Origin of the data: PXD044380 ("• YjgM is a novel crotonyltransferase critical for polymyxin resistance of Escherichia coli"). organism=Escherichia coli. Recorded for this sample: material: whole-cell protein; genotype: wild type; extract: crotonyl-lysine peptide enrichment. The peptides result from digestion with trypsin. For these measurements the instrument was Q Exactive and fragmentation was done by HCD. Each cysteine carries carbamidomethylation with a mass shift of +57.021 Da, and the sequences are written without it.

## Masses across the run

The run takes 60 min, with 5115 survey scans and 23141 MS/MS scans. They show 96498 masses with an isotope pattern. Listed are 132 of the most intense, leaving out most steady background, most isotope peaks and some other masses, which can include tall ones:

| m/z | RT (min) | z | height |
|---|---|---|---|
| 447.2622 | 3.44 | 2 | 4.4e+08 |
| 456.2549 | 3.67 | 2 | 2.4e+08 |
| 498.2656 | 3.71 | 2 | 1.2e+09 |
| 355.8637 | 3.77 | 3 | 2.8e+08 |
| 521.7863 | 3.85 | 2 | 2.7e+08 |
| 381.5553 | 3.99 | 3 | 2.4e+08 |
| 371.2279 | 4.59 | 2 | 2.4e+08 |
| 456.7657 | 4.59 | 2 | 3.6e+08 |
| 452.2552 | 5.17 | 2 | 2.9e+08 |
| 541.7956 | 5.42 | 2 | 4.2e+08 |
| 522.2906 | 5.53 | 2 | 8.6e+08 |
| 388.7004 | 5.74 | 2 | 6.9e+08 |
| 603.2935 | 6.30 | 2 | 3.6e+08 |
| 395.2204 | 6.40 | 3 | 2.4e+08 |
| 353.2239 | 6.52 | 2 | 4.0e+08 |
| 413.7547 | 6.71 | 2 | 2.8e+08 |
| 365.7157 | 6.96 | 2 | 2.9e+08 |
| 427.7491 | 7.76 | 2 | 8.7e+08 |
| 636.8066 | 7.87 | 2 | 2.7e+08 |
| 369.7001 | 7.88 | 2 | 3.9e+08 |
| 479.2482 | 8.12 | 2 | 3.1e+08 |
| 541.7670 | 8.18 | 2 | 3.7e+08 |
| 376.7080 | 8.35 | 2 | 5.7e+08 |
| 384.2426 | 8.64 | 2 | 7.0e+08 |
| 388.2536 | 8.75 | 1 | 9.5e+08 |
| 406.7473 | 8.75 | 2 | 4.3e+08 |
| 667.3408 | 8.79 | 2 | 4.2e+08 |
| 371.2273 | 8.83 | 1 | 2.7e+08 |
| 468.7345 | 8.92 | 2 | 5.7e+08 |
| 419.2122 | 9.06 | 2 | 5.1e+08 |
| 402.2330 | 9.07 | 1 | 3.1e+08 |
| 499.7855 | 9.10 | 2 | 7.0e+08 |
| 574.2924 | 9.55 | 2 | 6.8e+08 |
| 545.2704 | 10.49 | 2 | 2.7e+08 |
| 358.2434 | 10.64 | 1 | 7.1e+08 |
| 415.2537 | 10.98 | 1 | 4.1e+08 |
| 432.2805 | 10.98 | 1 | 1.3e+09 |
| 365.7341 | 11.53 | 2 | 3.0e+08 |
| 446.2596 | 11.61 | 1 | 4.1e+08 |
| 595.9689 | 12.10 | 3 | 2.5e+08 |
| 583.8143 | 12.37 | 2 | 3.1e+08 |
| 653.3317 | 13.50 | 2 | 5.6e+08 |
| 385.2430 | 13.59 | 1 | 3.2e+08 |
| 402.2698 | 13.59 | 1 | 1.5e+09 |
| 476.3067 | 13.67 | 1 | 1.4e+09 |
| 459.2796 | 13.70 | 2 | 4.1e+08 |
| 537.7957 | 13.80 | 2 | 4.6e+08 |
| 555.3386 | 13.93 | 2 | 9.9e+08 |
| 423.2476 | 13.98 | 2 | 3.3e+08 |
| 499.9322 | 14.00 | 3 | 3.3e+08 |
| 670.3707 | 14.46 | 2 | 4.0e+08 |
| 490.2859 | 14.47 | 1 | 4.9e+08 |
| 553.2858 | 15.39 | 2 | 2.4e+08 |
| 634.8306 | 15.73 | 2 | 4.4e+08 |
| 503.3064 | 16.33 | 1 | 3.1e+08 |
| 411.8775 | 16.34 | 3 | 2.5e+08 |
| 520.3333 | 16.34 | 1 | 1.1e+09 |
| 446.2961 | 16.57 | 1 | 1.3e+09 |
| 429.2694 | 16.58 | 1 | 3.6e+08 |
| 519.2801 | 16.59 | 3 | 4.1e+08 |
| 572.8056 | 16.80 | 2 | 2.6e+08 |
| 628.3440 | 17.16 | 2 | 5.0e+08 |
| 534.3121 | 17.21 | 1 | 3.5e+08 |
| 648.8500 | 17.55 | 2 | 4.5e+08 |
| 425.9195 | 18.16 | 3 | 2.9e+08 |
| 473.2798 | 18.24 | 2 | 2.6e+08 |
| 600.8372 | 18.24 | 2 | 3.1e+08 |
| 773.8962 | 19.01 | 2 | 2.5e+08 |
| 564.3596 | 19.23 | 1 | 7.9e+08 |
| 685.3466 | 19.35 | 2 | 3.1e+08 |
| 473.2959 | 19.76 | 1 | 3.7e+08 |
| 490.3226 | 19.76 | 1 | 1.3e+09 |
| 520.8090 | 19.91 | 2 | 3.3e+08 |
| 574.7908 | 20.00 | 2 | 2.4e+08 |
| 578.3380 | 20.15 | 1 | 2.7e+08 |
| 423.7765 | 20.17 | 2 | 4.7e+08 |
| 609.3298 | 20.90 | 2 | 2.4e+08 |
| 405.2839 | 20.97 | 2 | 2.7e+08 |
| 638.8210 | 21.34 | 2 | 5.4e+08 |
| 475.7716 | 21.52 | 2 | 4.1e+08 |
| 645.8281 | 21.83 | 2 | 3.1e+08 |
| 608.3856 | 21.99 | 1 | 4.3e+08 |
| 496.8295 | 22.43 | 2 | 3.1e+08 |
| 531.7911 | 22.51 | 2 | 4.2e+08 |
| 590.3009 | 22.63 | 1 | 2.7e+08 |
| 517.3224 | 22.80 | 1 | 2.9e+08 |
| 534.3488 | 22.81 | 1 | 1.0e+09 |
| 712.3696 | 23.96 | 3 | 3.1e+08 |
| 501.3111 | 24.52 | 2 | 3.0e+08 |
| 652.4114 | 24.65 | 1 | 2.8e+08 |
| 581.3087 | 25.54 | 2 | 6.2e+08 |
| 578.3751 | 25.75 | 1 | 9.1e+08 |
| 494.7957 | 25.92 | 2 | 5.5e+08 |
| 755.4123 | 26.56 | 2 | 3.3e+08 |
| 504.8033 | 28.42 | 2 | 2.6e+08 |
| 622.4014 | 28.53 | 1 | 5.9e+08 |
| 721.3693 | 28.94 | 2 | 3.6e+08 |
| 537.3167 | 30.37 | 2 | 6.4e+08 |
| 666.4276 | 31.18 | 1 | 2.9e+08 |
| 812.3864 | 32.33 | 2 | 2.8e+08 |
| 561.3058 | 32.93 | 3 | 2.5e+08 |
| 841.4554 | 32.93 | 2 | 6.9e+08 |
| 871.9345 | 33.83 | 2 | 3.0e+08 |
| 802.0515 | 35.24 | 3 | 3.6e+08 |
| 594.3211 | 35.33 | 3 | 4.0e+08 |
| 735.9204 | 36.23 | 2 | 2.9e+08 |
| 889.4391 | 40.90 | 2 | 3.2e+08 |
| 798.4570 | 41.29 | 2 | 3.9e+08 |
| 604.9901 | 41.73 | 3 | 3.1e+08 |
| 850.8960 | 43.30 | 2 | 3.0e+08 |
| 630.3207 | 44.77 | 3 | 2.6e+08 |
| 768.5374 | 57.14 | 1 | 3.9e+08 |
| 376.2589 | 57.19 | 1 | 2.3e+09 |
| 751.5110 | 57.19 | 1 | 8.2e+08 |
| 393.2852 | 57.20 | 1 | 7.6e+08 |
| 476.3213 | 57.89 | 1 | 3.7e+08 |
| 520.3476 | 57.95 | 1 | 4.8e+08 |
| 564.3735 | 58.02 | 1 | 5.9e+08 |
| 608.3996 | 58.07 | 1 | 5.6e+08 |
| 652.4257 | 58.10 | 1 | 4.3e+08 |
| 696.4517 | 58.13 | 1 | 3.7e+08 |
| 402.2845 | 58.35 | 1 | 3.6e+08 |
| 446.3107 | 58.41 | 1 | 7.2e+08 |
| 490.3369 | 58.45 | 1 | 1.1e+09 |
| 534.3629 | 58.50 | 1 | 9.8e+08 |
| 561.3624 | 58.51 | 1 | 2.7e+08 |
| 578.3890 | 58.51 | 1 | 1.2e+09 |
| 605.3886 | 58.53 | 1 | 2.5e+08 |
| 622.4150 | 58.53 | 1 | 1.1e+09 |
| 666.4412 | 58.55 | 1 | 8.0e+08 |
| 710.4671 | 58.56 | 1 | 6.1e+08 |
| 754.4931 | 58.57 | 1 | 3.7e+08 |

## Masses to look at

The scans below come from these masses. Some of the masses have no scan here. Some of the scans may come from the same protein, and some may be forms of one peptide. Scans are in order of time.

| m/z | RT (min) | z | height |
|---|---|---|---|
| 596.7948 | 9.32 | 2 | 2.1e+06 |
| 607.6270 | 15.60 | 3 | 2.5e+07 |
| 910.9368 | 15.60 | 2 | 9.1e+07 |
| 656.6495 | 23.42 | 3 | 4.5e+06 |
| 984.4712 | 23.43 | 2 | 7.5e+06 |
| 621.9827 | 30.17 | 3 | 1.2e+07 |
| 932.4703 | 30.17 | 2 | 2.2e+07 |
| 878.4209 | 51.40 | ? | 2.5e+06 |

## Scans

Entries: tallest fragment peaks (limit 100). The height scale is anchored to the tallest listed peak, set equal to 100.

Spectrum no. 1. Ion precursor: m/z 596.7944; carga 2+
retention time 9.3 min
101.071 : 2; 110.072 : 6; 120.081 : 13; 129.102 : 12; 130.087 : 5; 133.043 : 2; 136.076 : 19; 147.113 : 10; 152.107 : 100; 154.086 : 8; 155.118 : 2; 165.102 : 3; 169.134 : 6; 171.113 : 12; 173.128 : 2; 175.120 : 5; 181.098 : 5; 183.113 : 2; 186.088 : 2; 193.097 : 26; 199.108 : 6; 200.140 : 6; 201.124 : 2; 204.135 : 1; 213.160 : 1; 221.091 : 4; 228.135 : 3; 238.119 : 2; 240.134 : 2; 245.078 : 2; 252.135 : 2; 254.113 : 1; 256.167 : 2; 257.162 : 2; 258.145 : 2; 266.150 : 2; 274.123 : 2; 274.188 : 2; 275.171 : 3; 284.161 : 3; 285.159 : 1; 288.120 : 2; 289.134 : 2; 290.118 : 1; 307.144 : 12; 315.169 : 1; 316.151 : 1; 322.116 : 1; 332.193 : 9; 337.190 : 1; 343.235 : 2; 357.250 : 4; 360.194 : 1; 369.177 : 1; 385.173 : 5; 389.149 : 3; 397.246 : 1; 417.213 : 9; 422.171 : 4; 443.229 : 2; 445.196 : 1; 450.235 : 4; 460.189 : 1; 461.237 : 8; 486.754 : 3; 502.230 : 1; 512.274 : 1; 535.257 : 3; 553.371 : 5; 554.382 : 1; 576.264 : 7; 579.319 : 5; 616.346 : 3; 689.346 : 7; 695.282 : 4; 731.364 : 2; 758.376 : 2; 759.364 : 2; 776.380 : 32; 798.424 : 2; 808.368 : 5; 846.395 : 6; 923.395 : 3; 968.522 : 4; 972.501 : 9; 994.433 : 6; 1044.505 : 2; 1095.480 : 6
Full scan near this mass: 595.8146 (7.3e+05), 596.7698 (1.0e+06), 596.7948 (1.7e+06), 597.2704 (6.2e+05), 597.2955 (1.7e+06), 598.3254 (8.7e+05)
Interpreted peaks: y1 +K = 147.113, y2 +Q = 275.171, y3 +G = 332.193, y4 +E = 461.237, y5 +D = 576.264, y6 +L = 689.346, y7 +S = 776.380, y8 +K[+68.0262] = 972.501, y8(2+) = 486.754, b2 +GY = 221.091, b3 +K[+68.0262] = 417.213, y1-H2O = 129.102, y1-NH3 = 130.087, y2-H2O = 257.162, y2-NH3 = 258.145, y3-NH3 = 315.169, y4-H2O = 443.229, y7-H2O = 758.376, a2 = 193.097, internal-SLD = 316.151, internal-K[+68.0262]SL = 397.246, internal-SLDE = 445.196, internal-K[+68.0262]SLD = 512.274, imm Q = 101.071, imm Y = 136.076
Best candidate: GYK[+68.0262]SLDEGQK
Probability correct: 0.90
Protein: Cold shock protein CspA (cspA, P0A9Y1)

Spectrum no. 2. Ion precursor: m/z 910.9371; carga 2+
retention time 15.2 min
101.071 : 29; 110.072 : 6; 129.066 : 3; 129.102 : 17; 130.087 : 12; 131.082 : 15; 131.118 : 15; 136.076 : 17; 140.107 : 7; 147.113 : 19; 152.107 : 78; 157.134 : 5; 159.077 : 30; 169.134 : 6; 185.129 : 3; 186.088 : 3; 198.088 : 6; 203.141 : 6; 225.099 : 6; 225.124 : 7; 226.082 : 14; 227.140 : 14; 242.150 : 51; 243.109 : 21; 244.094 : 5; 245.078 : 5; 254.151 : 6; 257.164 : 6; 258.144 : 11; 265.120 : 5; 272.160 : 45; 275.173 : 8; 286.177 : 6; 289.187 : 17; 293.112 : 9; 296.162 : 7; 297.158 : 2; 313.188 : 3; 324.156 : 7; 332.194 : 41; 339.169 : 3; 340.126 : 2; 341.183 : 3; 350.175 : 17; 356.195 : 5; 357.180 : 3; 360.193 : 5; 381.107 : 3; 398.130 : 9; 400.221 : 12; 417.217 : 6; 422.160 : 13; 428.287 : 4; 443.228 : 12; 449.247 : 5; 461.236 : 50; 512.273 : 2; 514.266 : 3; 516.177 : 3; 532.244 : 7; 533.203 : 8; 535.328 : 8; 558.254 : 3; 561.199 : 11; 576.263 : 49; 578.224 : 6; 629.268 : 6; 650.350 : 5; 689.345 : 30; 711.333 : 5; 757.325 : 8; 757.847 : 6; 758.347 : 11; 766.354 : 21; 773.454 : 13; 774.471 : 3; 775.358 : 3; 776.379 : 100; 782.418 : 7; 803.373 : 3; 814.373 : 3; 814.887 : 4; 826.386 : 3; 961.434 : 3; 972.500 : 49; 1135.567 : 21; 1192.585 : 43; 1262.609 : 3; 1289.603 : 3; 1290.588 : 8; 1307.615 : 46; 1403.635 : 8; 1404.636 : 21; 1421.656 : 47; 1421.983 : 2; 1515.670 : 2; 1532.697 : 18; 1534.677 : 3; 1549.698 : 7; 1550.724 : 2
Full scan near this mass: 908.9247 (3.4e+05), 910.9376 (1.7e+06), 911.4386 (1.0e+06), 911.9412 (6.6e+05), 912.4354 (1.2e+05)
Against scan 1, this peptide measures about 628.29 Da heavier. Recurring here: scan 1's y1, y2, y3, y4, y5, y6, y7 and y8.
Interpreted peaks: y1 +K = 147.113, y2 +Q = 275.173, y3 +G = 332.194, y4 +E = 461.236, y5 +D = 576.263, y6 +L = 689.345, y7 +S = 776.379, y8 +K[+68.0262] = 972.500, y9 +Y = 1135.567, y10 +G = 1192.585, y11 +D = 1307.615, y12 +N = 1421.656, y12(2+) = 711.333, y13(2+) +Q = 775.358, b2 +SA = 159.077, b3 +I = 272.160, b4 +Q = 400.221, b5 +N = 514.266, y1-H2O = 129.102, y1-NH3 = 130.087, y2-H2O = 257.164, y2-NH3 = 258.144, y4-H2O = 443.228, y5-H2O = 558.254, y11-H2O = 1289.603, y11-NH3 = 1290.588, y12-H2O = 1403.635, y12-NH3 = 1404.636, y13-NH3 = 1532.697, y13-H2O(2+) = 766.354, b3-H2O = 254.151, a2 = 131.082, internal-AI-CO = 157.134, internal-AI = 185.129, internal-GQ = 186.088, internal-IQ = 242.150, internal-QN = 243.109, internal-DE = 245.078, internal-AIQ = 313.188, internal-IQN = 356.195, internal-YK[+68.0262] = 360.193, internal-GYK[+68.0262] = 417.217, internal-K[+68.0262]SLD = 512.273, internal-DGYK[+68.0262] = 532.244, imm Q = 101.071, imm Y = 136.076
Best candidate: SAIQNDGYK[+68.0262]SLDEGQK
Probability correct: 0.90
Protein: Cold shock protein CspA (cspA, P0A9Y1)

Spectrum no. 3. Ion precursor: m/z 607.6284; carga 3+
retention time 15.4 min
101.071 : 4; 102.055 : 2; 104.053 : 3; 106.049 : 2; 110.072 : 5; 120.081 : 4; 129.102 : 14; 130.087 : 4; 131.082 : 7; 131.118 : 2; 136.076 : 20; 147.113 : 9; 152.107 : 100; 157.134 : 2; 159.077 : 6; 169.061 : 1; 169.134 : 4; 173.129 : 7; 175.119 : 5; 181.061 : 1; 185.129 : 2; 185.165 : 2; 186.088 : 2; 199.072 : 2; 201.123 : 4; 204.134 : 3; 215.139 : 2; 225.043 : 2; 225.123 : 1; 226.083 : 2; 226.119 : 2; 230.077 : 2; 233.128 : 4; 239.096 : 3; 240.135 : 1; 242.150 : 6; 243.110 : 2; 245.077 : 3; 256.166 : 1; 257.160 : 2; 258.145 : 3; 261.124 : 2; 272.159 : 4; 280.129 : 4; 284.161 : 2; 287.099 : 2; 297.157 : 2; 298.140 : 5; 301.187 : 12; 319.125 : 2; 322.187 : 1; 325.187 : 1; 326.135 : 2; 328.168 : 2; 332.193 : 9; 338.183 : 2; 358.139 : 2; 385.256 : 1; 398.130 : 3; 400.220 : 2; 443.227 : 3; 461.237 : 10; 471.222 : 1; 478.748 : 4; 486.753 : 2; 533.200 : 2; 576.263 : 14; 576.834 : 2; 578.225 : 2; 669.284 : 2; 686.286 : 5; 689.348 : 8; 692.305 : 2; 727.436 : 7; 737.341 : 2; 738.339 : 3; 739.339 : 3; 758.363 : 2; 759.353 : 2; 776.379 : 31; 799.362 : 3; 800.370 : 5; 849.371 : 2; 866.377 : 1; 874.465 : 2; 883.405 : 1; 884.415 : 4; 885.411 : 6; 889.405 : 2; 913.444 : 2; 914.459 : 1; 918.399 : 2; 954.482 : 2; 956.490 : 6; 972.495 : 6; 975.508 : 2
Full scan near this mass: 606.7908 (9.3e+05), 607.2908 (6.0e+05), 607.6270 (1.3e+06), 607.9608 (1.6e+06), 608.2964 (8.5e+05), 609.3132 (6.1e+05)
Same neutral mass as scan 2, at another charge and at about the same time. The peaks in common include scan 2's b4, y1, y3, y4, y5, y6, y7 and y8.
Interpreted peaks: y1 +K = 147.113, y3 +GQ = 332.193, y4 +E = 461.237, y5 +D = 576.263, y6 +L = 689.348, y7 +S = 776.379, y8 +K[+68.0262] = 972.495, y8(2+) = 486.753, b2 +SA = 159.077, b3 +I = 272.159, b4 +Q = 400.220, b8 = 849.371, y1-H2O = 129.102, y1-NH3 = 130.087, y2-H2O = 257.160, y2-NH3 = 258.145, y4-H2O = 443.227, y7-H2O = 758.363, y7-NH3 = 759.353, y8-H2O = 954.482, b7-NH3 = 669.284, a2 = 131.082, internal-NDG = 287.099, internal-QND = 358.139, internal-IQND = 471.222, imm Q = 101.071, imm E = 102.055, imm Y = 136.076
Best candidate: SAIQNDGYK[+68.0262]SLDEGQK
Probability correct: 0.90
Protein: Cold shock protein CspA (cspA, P0A9Y1)

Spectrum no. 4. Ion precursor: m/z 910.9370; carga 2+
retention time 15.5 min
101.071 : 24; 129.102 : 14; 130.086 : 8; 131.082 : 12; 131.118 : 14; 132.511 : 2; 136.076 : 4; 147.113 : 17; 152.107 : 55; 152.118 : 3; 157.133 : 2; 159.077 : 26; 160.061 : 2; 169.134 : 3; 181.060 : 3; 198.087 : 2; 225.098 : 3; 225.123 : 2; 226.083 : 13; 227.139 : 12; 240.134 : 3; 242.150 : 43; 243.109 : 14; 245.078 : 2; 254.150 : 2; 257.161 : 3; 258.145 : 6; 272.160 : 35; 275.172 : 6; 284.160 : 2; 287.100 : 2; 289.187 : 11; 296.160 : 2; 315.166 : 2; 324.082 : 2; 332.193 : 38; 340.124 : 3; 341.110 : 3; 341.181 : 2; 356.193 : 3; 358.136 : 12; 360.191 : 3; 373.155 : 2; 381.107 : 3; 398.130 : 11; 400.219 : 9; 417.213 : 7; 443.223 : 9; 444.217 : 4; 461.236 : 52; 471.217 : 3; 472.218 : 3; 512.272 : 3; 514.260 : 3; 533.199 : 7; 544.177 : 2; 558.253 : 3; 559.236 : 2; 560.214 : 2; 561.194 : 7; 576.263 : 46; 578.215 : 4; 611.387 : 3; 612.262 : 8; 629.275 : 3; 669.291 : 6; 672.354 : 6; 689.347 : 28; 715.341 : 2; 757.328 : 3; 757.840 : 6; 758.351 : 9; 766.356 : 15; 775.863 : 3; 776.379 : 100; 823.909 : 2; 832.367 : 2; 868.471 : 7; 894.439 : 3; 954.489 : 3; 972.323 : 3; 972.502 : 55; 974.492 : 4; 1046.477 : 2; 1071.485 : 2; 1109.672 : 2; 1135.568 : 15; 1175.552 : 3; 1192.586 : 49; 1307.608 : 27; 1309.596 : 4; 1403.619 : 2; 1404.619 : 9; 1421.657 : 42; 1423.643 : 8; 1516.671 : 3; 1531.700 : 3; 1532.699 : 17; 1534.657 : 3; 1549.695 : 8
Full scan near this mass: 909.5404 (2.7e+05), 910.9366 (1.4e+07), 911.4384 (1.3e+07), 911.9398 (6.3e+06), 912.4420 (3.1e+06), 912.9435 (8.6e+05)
Same precursor as scan 2 and at about the same time. The peaks in common include that scan's y5, y6, y7, y8, y9, y10, y11 and y12.
Interpreted peaks: y1 +K = 147.113, y2 +Q = 275.172, y3 +G = 332.193, y4 +E = 461.236, y5 +D = 576.263, y6 +L = 689.347, y7 +S = 776.379, y8 +K[+68.0262] = 972.502, y9 +Y = 1135.568, y10 +G = 1192.586, y11 +D = 1307.608, y12 +N = 1421.657, b2 +SA = 159.077, b3 +I = 272.160, b4 +Q = 400.219, b5 +N = 514.260, y1-H2O = 129.102, y1-NH3 = 130.086, y2-H2O = 257.161, y2-NH3 = 258.145, y3-NH3 = 315.166, y4-H2O = 443.223, y5-H2O = 558.253, y5-NH3 = 559.236, y8-H2O = 954.489, y10-NH3 = 1175.552, y12-NH3 = 1404.619, y13-H2O = 1531.700, y13-NH3 = 1532.699, y13-H2O(2+) = 766.356, b3-H2O = 254.150, b6-NH3 = 612.262, b7-NH3 = 669.291, a2 = 131.082, internal-IQ = 242.150, internal-QN = 243.109, internal-DE = 245.078, internal-K[+68.0262]S = 284.160, internal-NDG = 287.100, internal-IQN = 356.193, internal-QND = 358.136, internal-YK[+68.0262] = 360.191, internal-GYK[+68.0262] = 417.213, internal-IQND = 471.217, internal-K[+68.0262]SLD = 512.272, imm Q = 101.071, imm Y = 136.076
Best candidate: SAIQNDGYK[+68.0262]SLDEGQK
Probability correct: 0.90
Protein: Cold shock protein CspA (cspA, P0A9Y1)

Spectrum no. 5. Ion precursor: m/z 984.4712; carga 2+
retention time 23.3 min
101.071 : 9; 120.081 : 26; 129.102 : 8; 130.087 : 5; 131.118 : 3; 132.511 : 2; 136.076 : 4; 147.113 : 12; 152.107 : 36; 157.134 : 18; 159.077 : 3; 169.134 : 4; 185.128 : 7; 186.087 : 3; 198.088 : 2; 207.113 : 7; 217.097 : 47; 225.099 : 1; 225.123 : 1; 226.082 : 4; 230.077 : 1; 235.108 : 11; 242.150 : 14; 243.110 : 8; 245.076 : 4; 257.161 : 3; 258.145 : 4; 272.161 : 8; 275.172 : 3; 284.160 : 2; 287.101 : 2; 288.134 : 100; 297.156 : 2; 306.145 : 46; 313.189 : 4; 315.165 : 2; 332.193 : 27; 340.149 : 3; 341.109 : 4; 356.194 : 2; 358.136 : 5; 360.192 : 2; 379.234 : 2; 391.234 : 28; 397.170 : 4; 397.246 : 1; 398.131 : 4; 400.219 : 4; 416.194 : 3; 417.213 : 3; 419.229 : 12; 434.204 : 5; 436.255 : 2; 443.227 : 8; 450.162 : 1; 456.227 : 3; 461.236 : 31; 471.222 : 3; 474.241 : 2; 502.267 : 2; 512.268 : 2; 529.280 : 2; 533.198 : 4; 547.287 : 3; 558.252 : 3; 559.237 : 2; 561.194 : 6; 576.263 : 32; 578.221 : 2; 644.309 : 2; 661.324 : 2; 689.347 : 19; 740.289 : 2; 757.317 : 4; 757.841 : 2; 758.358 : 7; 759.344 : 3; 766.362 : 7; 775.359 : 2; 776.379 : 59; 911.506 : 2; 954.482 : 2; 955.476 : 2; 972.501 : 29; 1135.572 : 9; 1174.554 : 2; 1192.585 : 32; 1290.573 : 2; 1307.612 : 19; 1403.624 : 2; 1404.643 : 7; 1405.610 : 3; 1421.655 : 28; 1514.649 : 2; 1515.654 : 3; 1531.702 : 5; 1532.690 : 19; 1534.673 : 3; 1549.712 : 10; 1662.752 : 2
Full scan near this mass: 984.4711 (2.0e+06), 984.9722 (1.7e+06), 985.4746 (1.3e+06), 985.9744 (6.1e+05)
Relative to scan 3, the neutral mass is about 147.06 Da heavier. Recurring here: that scan's y1, y3, y4, y5, y6, y7 and y8. Shifted by that mass: scan 3's b2 to 306.145 (b3 here), b3 to 419.229 (b4 here), b4 to 547.287 (b5 here).
Interpreted peaks: y1 +K = 147.113, y2 +Q = 275.172, y3 +G = 332.193, y4 +E = 461.236, y5 +D = 576.263, y6 +L = 689.347, y7 +S = 776.379, y8 +K[+68.0262] = 972.501, y9 +Y = 1135.572, y11 +DG = 1307.612, y12 +N = 1421.655, y13 +Q = 1549.712, y13(2+) = 775.359, b2 +FS = 235.108, b3 +A = 306.145, b4 +I = 419.229, b5 +Q = 547.287, b6 +N = 661.324, y1-H2O = 129.102, y1-NH3 = 130.087, y2-H2O = 257.161, y2-NH3 = 258.145, y3-NH3 = 315.165, y4-H2O = 443.227, y5-H2O = 558.252, y5-NH3 = 559.237, y8-H2O = 954.482, y8-NH3 = 955.476, y13-H2O = 1531.702, y13-NH3 = 1532.690, y13-H2O(2+) = 766.362, b2-H2O = 217.097, b3-H2O = 288.134, b5-H2O = 529.280, b6-NH3 = 644.309, b10-H2O = 1174.554, a2 = 207.113, a4 = 391.234, internal-AI-CO = 157.134, internal-SA = 159.077, internal-AI = 185.128, internal-GQ = 186.087, internal-ND = 230.077, internal-IQ = 242.150, internal-QN = 243.110, internal-DE = 245.076, internal-SAI = 272.161, internal-K[+68.0262]S = 284.160, internal-NDG = 287.101, internal-AIQ = 313.189, internal-IQN = 356.194, internal-QND = 358.136, internal-YK[+68.0262] = 360.192, internal-K[+68.0262]SL-H2O = 379.234, internal-K[+68.0262]SL = 397.246, internal-SAIQ = 400.219, internal-GYK[+68.0262] = 417.213, internal-NDGY = 450.162, internal-IQND = 471.222, internal-K[+68.0262]SLD = 512.268, imm Q = 101.071, imm F = 120.081, imm Y = 136.076
Best candidate: FSAIQNDGYK[+68.0262]SLDEGQK
Probability correct: 0.90
Protein: Cold shock protein CspA (cspA, P0A9Y1)

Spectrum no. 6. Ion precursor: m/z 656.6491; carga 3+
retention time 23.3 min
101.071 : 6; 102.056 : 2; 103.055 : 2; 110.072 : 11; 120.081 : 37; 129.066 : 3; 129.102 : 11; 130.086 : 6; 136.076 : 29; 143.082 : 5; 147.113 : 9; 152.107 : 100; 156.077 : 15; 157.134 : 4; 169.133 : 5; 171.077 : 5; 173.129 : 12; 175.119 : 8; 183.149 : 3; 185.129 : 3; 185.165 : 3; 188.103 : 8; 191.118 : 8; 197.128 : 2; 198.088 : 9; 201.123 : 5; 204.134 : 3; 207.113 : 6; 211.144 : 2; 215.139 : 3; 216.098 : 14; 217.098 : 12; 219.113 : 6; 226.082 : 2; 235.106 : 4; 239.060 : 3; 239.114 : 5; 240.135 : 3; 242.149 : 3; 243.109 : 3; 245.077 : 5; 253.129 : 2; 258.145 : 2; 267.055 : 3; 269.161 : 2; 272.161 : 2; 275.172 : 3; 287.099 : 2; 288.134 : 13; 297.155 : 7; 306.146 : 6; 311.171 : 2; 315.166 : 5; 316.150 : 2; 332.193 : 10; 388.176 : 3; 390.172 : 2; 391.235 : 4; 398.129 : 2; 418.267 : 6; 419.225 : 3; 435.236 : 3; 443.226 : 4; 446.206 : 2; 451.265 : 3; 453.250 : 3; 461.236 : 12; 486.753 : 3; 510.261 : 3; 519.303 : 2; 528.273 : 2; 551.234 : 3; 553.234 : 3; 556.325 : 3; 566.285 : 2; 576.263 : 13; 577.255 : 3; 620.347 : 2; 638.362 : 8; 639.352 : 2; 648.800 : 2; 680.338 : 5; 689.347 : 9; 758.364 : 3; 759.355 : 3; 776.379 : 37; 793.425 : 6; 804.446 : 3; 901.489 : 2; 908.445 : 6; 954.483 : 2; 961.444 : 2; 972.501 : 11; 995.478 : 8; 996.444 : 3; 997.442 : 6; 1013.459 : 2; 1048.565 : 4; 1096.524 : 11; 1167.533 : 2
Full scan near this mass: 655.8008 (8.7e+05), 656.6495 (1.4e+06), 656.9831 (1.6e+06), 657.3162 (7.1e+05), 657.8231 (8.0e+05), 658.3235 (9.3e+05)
Same neutral mass as scan 5, in a different charge state and at about the same time. The peaks in common include that scan's y1, y2, y3, y4, y5, y6, y7 and y8.
Interpreted peaks: y1 +K = 147.113, y2 +Q = 275.172, y3 +G = 332.193, y4 +E = 461.236, y5 +D = 576.263, y6 +L = 689.347, y7 +S = 776.379, y8 +K[+68.0262] = 972.501, y8(2+) = 486.753, b2 +FS = 235.106, b3 +A = 306.146, b4 +I = 419.225, b9 = 996.444, y1-H2O = 129.102, y1-NH3 = 130.086, y2-NH3 = 258.145, y3-NH3 = 315.166, y4-H2O = 443.226, y7-H2O = 758.364, y7-NH3 = 759.355, y8-H2O = 954.483, b2-H2O = 217.098, b3-H2O = 288.134, a2 = 207.113, a4 = 391.235, internal-SAI = 272.161, internal-NDG = 287.099, internal-SLD = 316.150, imm Q = 101.071, imm E = 102.056, imm F = 120.081, imm Y = 136.076
Best candidate: FSAIQNDGYK[+68.0262]SLDEGQK
Probability correct: 0.90
Protein: Cold shock protein CspA (cspA, P0A9Y1)

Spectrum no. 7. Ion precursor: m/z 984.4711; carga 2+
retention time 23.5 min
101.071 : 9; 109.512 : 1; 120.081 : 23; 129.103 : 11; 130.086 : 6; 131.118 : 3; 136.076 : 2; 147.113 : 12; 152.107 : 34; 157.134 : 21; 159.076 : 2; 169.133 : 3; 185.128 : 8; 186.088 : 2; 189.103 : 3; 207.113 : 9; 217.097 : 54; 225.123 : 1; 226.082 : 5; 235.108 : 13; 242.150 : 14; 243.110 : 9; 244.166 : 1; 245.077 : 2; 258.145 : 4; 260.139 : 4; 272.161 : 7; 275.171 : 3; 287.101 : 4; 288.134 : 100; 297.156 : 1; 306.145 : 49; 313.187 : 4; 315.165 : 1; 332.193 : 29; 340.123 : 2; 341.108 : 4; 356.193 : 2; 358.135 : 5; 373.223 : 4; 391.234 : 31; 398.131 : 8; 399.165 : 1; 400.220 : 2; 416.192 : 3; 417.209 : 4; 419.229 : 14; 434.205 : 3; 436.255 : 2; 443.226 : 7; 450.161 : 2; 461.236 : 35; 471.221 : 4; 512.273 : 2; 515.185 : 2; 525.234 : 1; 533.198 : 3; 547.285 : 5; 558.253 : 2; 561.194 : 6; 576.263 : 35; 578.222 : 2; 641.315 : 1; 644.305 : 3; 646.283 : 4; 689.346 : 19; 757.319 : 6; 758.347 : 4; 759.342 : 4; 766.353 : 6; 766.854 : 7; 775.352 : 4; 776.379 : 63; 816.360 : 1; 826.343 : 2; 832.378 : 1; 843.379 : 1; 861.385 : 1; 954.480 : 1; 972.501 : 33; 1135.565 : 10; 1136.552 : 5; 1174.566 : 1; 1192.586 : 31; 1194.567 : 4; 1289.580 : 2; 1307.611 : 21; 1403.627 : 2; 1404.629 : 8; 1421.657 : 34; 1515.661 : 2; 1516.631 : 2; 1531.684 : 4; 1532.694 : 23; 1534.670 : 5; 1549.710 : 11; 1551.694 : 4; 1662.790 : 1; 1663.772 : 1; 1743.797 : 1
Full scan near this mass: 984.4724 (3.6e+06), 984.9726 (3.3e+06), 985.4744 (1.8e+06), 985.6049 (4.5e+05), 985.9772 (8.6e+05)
The same precursor as scan 5 and at about the same time. Recurring here: that scan's y5, y6, y7, y8, y9, y11, y12 and y13.
Interpreted peaks: y1 +K = 147.113, y2 +Q = 275.171, y3 +G = 332.193, y4 +E = 461.236, y5 +D = 576.263, y6 +L = 689.346, y7 +S = 776.379, y8 +K[+68.0262] = 972.501, y9 +Y = 1135.565, y11 +DG = 1307.611, y12 +N = 1421.657, y13 +Q = 1549.710, y14 +I = 1662.790, b2 +FS = 235.108, b3 +A = 306.145, b4 +I = 419.229, b5 +Q = 547.285, y1-H2O = 129.103, y1-NH3 = 130.086, y2-NH3 = 258.145, y3-NH3 = 315.165, y4-H2O = 443.226, y5-H2O = 558.253, y12-NH3 = 1404.629, y13-NH3 = 1532.694, y13-H2O(2+) = 766.353, y13-NH3(2+) = 766.854, b2-H2O = 217.097, b3-H2O = 288.134, b6-NH3 = 644.305, b7-H2O = 758.347, b8-NH3 = 816.360, a2 = 207.113, a4 = 391.234, internal-AI-CO = 157.134, internal-SA = 159.076, internal-AI = 185.128, internal-GQ = 186.088, internal-IQ = 242.150, internal-QN = 243.110, internal-DE = 245.077, internal-SAI = 272.161, internal-NDG = 287.101, internal-AIQ = 313.187, internal-IQN = 356.193, internal-QND = 358.135, internal-SAIQ = 400.220, internal-NDGY = 450.161, internal-IQND = 471.221, internal-K[+68.0262]SLD = 512.273, imm Q = 101.071, imm F = 120.081, imm Y = 136.076
Best candidate: FSAIQNDGYK[+68.0262]SLDEGQK
Probability correct: 0.90
Protein: Cold shock protein CspA (cspA, P0A9Y1)

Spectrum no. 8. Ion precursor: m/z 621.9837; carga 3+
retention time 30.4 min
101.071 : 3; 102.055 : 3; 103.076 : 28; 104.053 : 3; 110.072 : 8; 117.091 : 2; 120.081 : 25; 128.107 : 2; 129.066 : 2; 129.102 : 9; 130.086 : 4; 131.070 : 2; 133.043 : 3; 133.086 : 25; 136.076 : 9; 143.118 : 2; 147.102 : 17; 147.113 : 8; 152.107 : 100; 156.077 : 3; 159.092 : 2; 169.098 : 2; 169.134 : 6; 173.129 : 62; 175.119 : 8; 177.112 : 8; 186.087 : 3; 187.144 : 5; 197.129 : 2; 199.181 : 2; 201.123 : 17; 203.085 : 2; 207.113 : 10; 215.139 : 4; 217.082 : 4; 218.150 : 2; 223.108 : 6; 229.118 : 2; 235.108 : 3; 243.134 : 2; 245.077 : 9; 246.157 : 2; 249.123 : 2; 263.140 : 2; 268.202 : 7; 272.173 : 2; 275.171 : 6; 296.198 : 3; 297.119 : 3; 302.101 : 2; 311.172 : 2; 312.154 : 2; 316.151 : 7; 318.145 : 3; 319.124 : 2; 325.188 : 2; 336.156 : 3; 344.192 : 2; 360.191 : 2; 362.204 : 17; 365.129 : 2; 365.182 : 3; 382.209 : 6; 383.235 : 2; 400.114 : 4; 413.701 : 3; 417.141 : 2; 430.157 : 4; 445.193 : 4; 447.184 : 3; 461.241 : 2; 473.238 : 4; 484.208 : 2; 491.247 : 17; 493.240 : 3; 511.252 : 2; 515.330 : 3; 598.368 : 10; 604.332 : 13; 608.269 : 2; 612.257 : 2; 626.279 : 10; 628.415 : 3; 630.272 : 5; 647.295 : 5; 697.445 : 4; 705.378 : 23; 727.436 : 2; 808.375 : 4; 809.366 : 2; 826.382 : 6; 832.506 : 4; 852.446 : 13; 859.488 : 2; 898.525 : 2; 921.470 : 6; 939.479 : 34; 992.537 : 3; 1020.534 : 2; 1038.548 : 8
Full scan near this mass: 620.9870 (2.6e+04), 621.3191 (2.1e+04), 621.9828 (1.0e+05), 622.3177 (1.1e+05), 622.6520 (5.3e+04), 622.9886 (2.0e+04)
Interpreted peaks: y1 +K = 147.113, y2 +A = 218.150, y3 +G = 275.171, y4 +S = 362.204, y5 +E = 491.247, y6 +I = 604.332, y7 +T = 705.378, y8 +F = 852.446, y9 +S = 939.479, y10 +V = 1038.548, b2 +SL = 201.123, b3 +D = 316.151, b4 +E = 445.193, b6 +GQ = 630.272, b7(2+) +K[+68.0262] = 413.701, y1-H2O = 129.102, y1-NH3 = 130.086, y4-H2O = 344.192, y5-H2O = 473.238, y9-H2O = 921.470, y9-H2O(2+) = 461.241, y10-H2O = 1020.534, b5-H2O = 484.208, b6-H2O = 612.257, b7-NH3 = 809.366, a2 = 173.129, internal-GA = 129.066, internal-GQ = 186.087, internal-TI-CO = 187.144, internal-TI-H2O = 197.129, internal-SF-CO = 207.113, internal-TI = 215.139, internal-ES = 217.082, internal-LD = 229.118, internal-SF = 235.108, internal-IE = 243.134, internal-DE = 245.077, internal-FT = 249.123, internal-K[+68.0262]V-CO = 268.202, internal-K[+68.0262]V = 296.198, internal-SFT-H2O = 318.145, internal-QK[+68.0262] = 325.188, internal-SFT = 336.156, internal-GQK[+68.0262] = 382.209, internal-DEGQ = 430.157, internal-EGQK[+68.0262] = 511.252, imm Q = 101.071, imm E = 102.055, imm F = 120.081
Best candidate: SLDEGQK[+68.0262]VSFTIESGAK
Probability correct: 0.99
Protein: Cold shock protein CspA (cspA, P0A9Y1)

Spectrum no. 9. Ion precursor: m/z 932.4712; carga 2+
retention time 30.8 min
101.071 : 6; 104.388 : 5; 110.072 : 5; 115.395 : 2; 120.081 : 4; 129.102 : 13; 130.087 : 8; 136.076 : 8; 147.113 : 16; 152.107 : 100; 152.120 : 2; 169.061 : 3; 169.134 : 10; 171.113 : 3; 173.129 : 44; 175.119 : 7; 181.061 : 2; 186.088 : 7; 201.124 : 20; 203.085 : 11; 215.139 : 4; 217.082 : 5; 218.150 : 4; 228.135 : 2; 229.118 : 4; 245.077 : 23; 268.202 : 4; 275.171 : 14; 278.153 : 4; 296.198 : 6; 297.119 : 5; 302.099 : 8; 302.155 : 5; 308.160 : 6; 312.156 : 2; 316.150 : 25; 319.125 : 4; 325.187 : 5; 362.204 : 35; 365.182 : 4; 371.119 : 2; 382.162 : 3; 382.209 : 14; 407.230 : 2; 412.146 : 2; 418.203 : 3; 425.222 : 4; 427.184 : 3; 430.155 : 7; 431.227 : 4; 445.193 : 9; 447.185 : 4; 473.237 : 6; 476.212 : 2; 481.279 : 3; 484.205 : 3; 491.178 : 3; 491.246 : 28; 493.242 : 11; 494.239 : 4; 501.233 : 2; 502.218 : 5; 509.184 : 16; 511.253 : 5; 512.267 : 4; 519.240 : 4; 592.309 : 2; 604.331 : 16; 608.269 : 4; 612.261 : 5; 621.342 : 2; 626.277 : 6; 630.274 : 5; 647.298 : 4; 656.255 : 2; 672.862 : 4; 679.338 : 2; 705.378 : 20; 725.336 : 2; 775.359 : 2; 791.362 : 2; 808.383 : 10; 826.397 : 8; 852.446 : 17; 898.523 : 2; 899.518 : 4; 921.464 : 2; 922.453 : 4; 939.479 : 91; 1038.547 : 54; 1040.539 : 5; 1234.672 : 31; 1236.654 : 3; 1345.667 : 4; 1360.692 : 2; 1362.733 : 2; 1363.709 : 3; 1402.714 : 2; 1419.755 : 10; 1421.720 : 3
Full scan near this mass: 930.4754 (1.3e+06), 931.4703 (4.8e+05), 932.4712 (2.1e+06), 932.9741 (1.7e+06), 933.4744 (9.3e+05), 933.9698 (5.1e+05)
Same neutral mass as scan 8, in a different charge state and at about the same time. The peaks in common include scan 8's y3, y4, y5, y6, y7, y8, y9 and y10.
Interpreted peaks: y1 +K = 147.113, y2 +A = 218.150, y3 +G = 275.171, y4 +S = 362.204, y5 +E = 491.246, y6 +I = 604.331, y7 +T = 705.378, y8 +F = 852.446, y9 +S = 939.479, y10 +V = 1038.547, y11 +K[+68.0262] = 1234.672, y12 +Q = 1362.733, y13 +G = 1419.755, b2 +SL = 201.124, b3 +D = 316.150, b4 +E = 445.193, b5 +G = 502.218, b6 +Q = 630.274, b7 +K[+68.0262] = 826.397, y1-H2O = 129.102, y1-NH3 = 130.087, y5-H2O = 473.237, y9-H2O = 921.464, y9-NH3 = 922.453, y12-H2O(2+) = 672.862, y13-NH3 = 1402.714, b4-H2O = 427.184, b5-H2O = 484.205, b6-H2O = 612.261, b7-H2O = 808.383, a2 = 173.129, internal-GQ = 186.088, internal-TI = 215.139, internal-ES = 217.082, internal-LD = 229.118, internal-DE = 245.077, internal-K[+68.0262]V-CO = 268.202, internal-K[+68.0262]V = 296.198, internal-DEG = 302.099, internal-QK[+68.0262] = 325.187, internal-GQK[+68.0262] = 382.209, internal-DEGQ = 430.155, internal-GQK[+68.0262]V = 481.279, internal-EGQK[+68.0262] = 511.253, imm Q = 101.071, imm F = 120.081
Best candidate: SLDEGQK[+68.0262]VSFTIESGAK
Probability correct: 0.99
Protein: Cold shock protein CspA (cspA, P0A9Y1)

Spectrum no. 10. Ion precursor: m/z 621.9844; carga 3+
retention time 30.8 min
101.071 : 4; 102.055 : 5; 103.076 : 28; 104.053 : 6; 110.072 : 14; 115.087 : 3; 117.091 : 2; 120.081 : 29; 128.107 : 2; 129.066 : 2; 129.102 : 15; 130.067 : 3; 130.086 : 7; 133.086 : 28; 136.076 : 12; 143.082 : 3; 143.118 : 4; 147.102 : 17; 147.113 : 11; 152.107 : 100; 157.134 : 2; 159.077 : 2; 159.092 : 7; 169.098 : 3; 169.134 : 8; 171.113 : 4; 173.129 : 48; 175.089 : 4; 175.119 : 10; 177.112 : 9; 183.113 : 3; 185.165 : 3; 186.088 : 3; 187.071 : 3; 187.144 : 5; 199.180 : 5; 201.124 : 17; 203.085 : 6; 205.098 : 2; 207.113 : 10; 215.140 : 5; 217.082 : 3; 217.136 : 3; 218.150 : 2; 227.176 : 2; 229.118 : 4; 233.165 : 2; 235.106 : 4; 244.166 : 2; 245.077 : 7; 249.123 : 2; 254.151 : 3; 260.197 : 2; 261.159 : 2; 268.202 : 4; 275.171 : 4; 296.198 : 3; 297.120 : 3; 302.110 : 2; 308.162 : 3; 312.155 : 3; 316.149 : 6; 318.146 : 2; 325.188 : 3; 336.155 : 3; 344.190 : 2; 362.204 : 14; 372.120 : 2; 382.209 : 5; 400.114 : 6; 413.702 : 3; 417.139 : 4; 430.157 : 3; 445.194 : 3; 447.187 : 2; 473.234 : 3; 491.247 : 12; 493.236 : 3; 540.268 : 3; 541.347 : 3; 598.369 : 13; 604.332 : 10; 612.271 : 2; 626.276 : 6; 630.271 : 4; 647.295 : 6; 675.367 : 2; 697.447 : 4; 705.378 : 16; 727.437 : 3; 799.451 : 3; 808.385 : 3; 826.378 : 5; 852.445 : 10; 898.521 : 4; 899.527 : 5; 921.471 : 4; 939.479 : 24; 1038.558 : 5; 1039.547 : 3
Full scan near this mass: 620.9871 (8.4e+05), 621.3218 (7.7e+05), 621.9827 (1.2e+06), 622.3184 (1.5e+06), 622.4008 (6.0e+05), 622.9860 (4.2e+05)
The same precursor as scan 8 and at about the same time. The peaks in common include that scan's y3, y4, y5, y6, y7, y8, y9 and y10.
Interpreted peaks: y1 +K = 147.113, y2 +A = 218.150, y3 +G = 275.171, y4 +S = 362.204, y5 +E = 491.247, y6 +I = 604.332, y7 +T = 705.378, y8 +F = 852.445, y9 +S = 939.479, y10 +V = 1038.558, b2 +SL = 201.124, b3 +D = 316.149, b4 +E = 445.194, b6 +GQ = 630.271, b7(2+) +K[+68.0262] = 413.702, y1-H2O = 129.102, y1-NH3 = 130.086, y4-H2O = 344.190, y5-H2O = 473.234, y9-H2O = 921.471, b2-H2O = 183.113, b7-H2O = 808.385, a2 = 173.129, internal-SFT-H2O = 318.146, internal-SFT = 336.155, internal-GQK[+68.0262] = 382.209, internal-DEGQ = 430.157, imm Q = 101.071, imm E = 102.055, imm F = 120.081
Best candidate: SLDEGQK[+68.0262]VSFTIESGAK
Probability correct: 0.99
Protein: Cold shock protein CspA (cspA, P0A9Y1)

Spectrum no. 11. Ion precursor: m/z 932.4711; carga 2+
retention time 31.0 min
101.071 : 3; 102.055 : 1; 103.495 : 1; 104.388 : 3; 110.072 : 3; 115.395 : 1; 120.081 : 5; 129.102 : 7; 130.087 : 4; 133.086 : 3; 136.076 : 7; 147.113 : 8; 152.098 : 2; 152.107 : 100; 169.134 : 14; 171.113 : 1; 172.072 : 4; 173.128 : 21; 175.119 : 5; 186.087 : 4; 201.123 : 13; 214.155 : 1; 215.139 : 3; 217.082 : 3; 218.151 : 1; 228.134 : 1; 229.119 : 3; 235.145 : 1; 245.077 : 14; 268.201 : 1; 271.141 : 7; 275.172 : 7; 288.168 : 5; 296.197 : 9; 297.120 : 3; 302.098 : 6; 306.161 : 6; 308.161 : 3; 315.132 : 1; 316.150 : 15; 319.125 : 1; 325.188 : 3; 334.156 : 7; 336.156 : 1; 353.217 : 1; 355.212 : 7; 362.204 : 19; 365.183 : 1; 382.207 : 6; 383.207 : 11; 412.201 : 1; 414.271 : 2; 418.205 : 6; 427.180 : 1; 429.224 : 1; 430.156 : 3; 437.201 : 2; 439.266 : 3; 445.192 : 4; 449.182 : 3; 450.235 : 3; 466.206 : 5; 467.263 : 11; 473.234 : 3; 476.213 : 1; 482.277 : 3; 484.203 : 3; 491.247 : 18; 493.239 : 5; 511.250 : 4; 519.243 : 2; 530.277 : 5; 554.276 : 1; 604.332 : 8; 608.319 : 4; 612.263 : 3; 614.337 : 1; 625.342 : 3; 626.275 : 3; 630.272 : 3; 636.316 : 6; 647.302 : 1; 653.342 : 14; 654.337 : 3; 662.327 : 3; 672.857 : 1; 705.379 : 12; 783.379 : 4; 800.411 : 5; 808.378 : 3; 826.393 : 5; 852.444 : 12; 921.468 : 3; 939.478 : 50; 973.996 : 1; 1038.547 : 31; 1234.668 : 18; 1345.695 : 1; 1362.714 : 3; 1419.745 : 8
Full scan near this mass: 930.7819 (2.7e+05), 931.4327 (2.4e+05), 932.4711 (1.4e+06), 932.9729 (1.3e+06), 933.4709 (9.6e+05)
The same precursor as scan 9 and at about the same time. The peaks in common include that scan's y6, y7, y8, y9, y10, y11, y12 and y13.
Interpreted peaks: y1 +K = 147.113, y2 +A = 218.151, y3 +G = 275.172, y4 +S = 362.204, y5 +E = 491.247, y6 +I = 604.332, y7 +T = 705.379, y8 +F = 852.444, y9 +S = 939.478, y10 +V = 1038.547, y11 +K[+68.0262] = 1234.668, y12 +Q = 1362.714, y13 +G = 1419.745, b2 +SL = 201.123, b3 +D = 316.150, b4 +E = 445.192, b6 +GQ = 630.272, b7 +K[+68.0262] = 826.393, y1-H2O = 129.102, y1-NH3 = 130.087, y5-H2O = 473.234, y9-H2O = 921.468, y12-NH3 = 1345.695, y12-H2O(2+) = 672.857, b4-H2O = 427.180, b5-H2O = 484.203, b6-H2O = 612.263, b7-H2O = 808.378, a2 = 173.128, internal-GQ = 186.087, internal-TI = 215.139, internal-ES = 217.082, internal-LD = 229.119, internal-DE = 245.077, internal-K[+68.0262]V-CO = 268.201, internal-K[+68.0262]V = 296.197, internal-EGQ-H2O = 297.120, internal-DEG = 302.098, internal-EGQ = 315.132, internal-QK[+68.0262] = 325.188, internal-SFT = 336.156, internal-GQK[+68.0262] = 382.207, internal-DEGQ = 430.156, internal-EGQK[+68.0262] = 511.250, imm Q = 101.071, imm E = 102.055, imm F = 120.081
Best candidate: SLDEGQK[+68.0262]VSFTIESGAK
Probability correct: 0.99
Protein: Cold shock protein CspA (cspA, P0A9Y1)

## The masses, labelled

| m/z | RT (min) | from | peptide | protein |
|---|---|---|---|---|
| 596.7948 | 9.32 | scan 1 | GYK[+68.0262]SLDEGQK | cspA |
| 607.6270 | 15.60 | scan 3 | SAIQNDGYK[+68.0262]SLDEGQK | cspA |
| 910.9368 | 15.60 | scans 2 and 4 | SAIQNDGYK[+68.0262]SLDEGQK | cspA |
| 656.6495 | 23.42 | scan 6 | FSAIQNDGYK[+68.0262]SLDEGQK | cspA |
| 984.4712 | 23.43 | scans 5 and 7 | FSAIQNDGYK[+68.0262]SLDEGQK | cspA |
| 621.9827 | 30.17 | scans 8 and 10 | SLDEGQK[+68.0262]VSFTIESGAK | cspA |
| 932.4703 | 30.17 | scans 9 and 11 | SLDEGQK[+68.0262]VSFTIESGAK | cspA |
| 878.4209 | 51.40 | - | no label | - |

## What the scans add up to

- Scans 1, 2, 3, 4, 5, 6, 7, 8, 9, 10 and 11: 4 peptides of Cold shock protein CspA (cspA, P0A9Y1). These scans cover residues 34-60 of its 70 residues.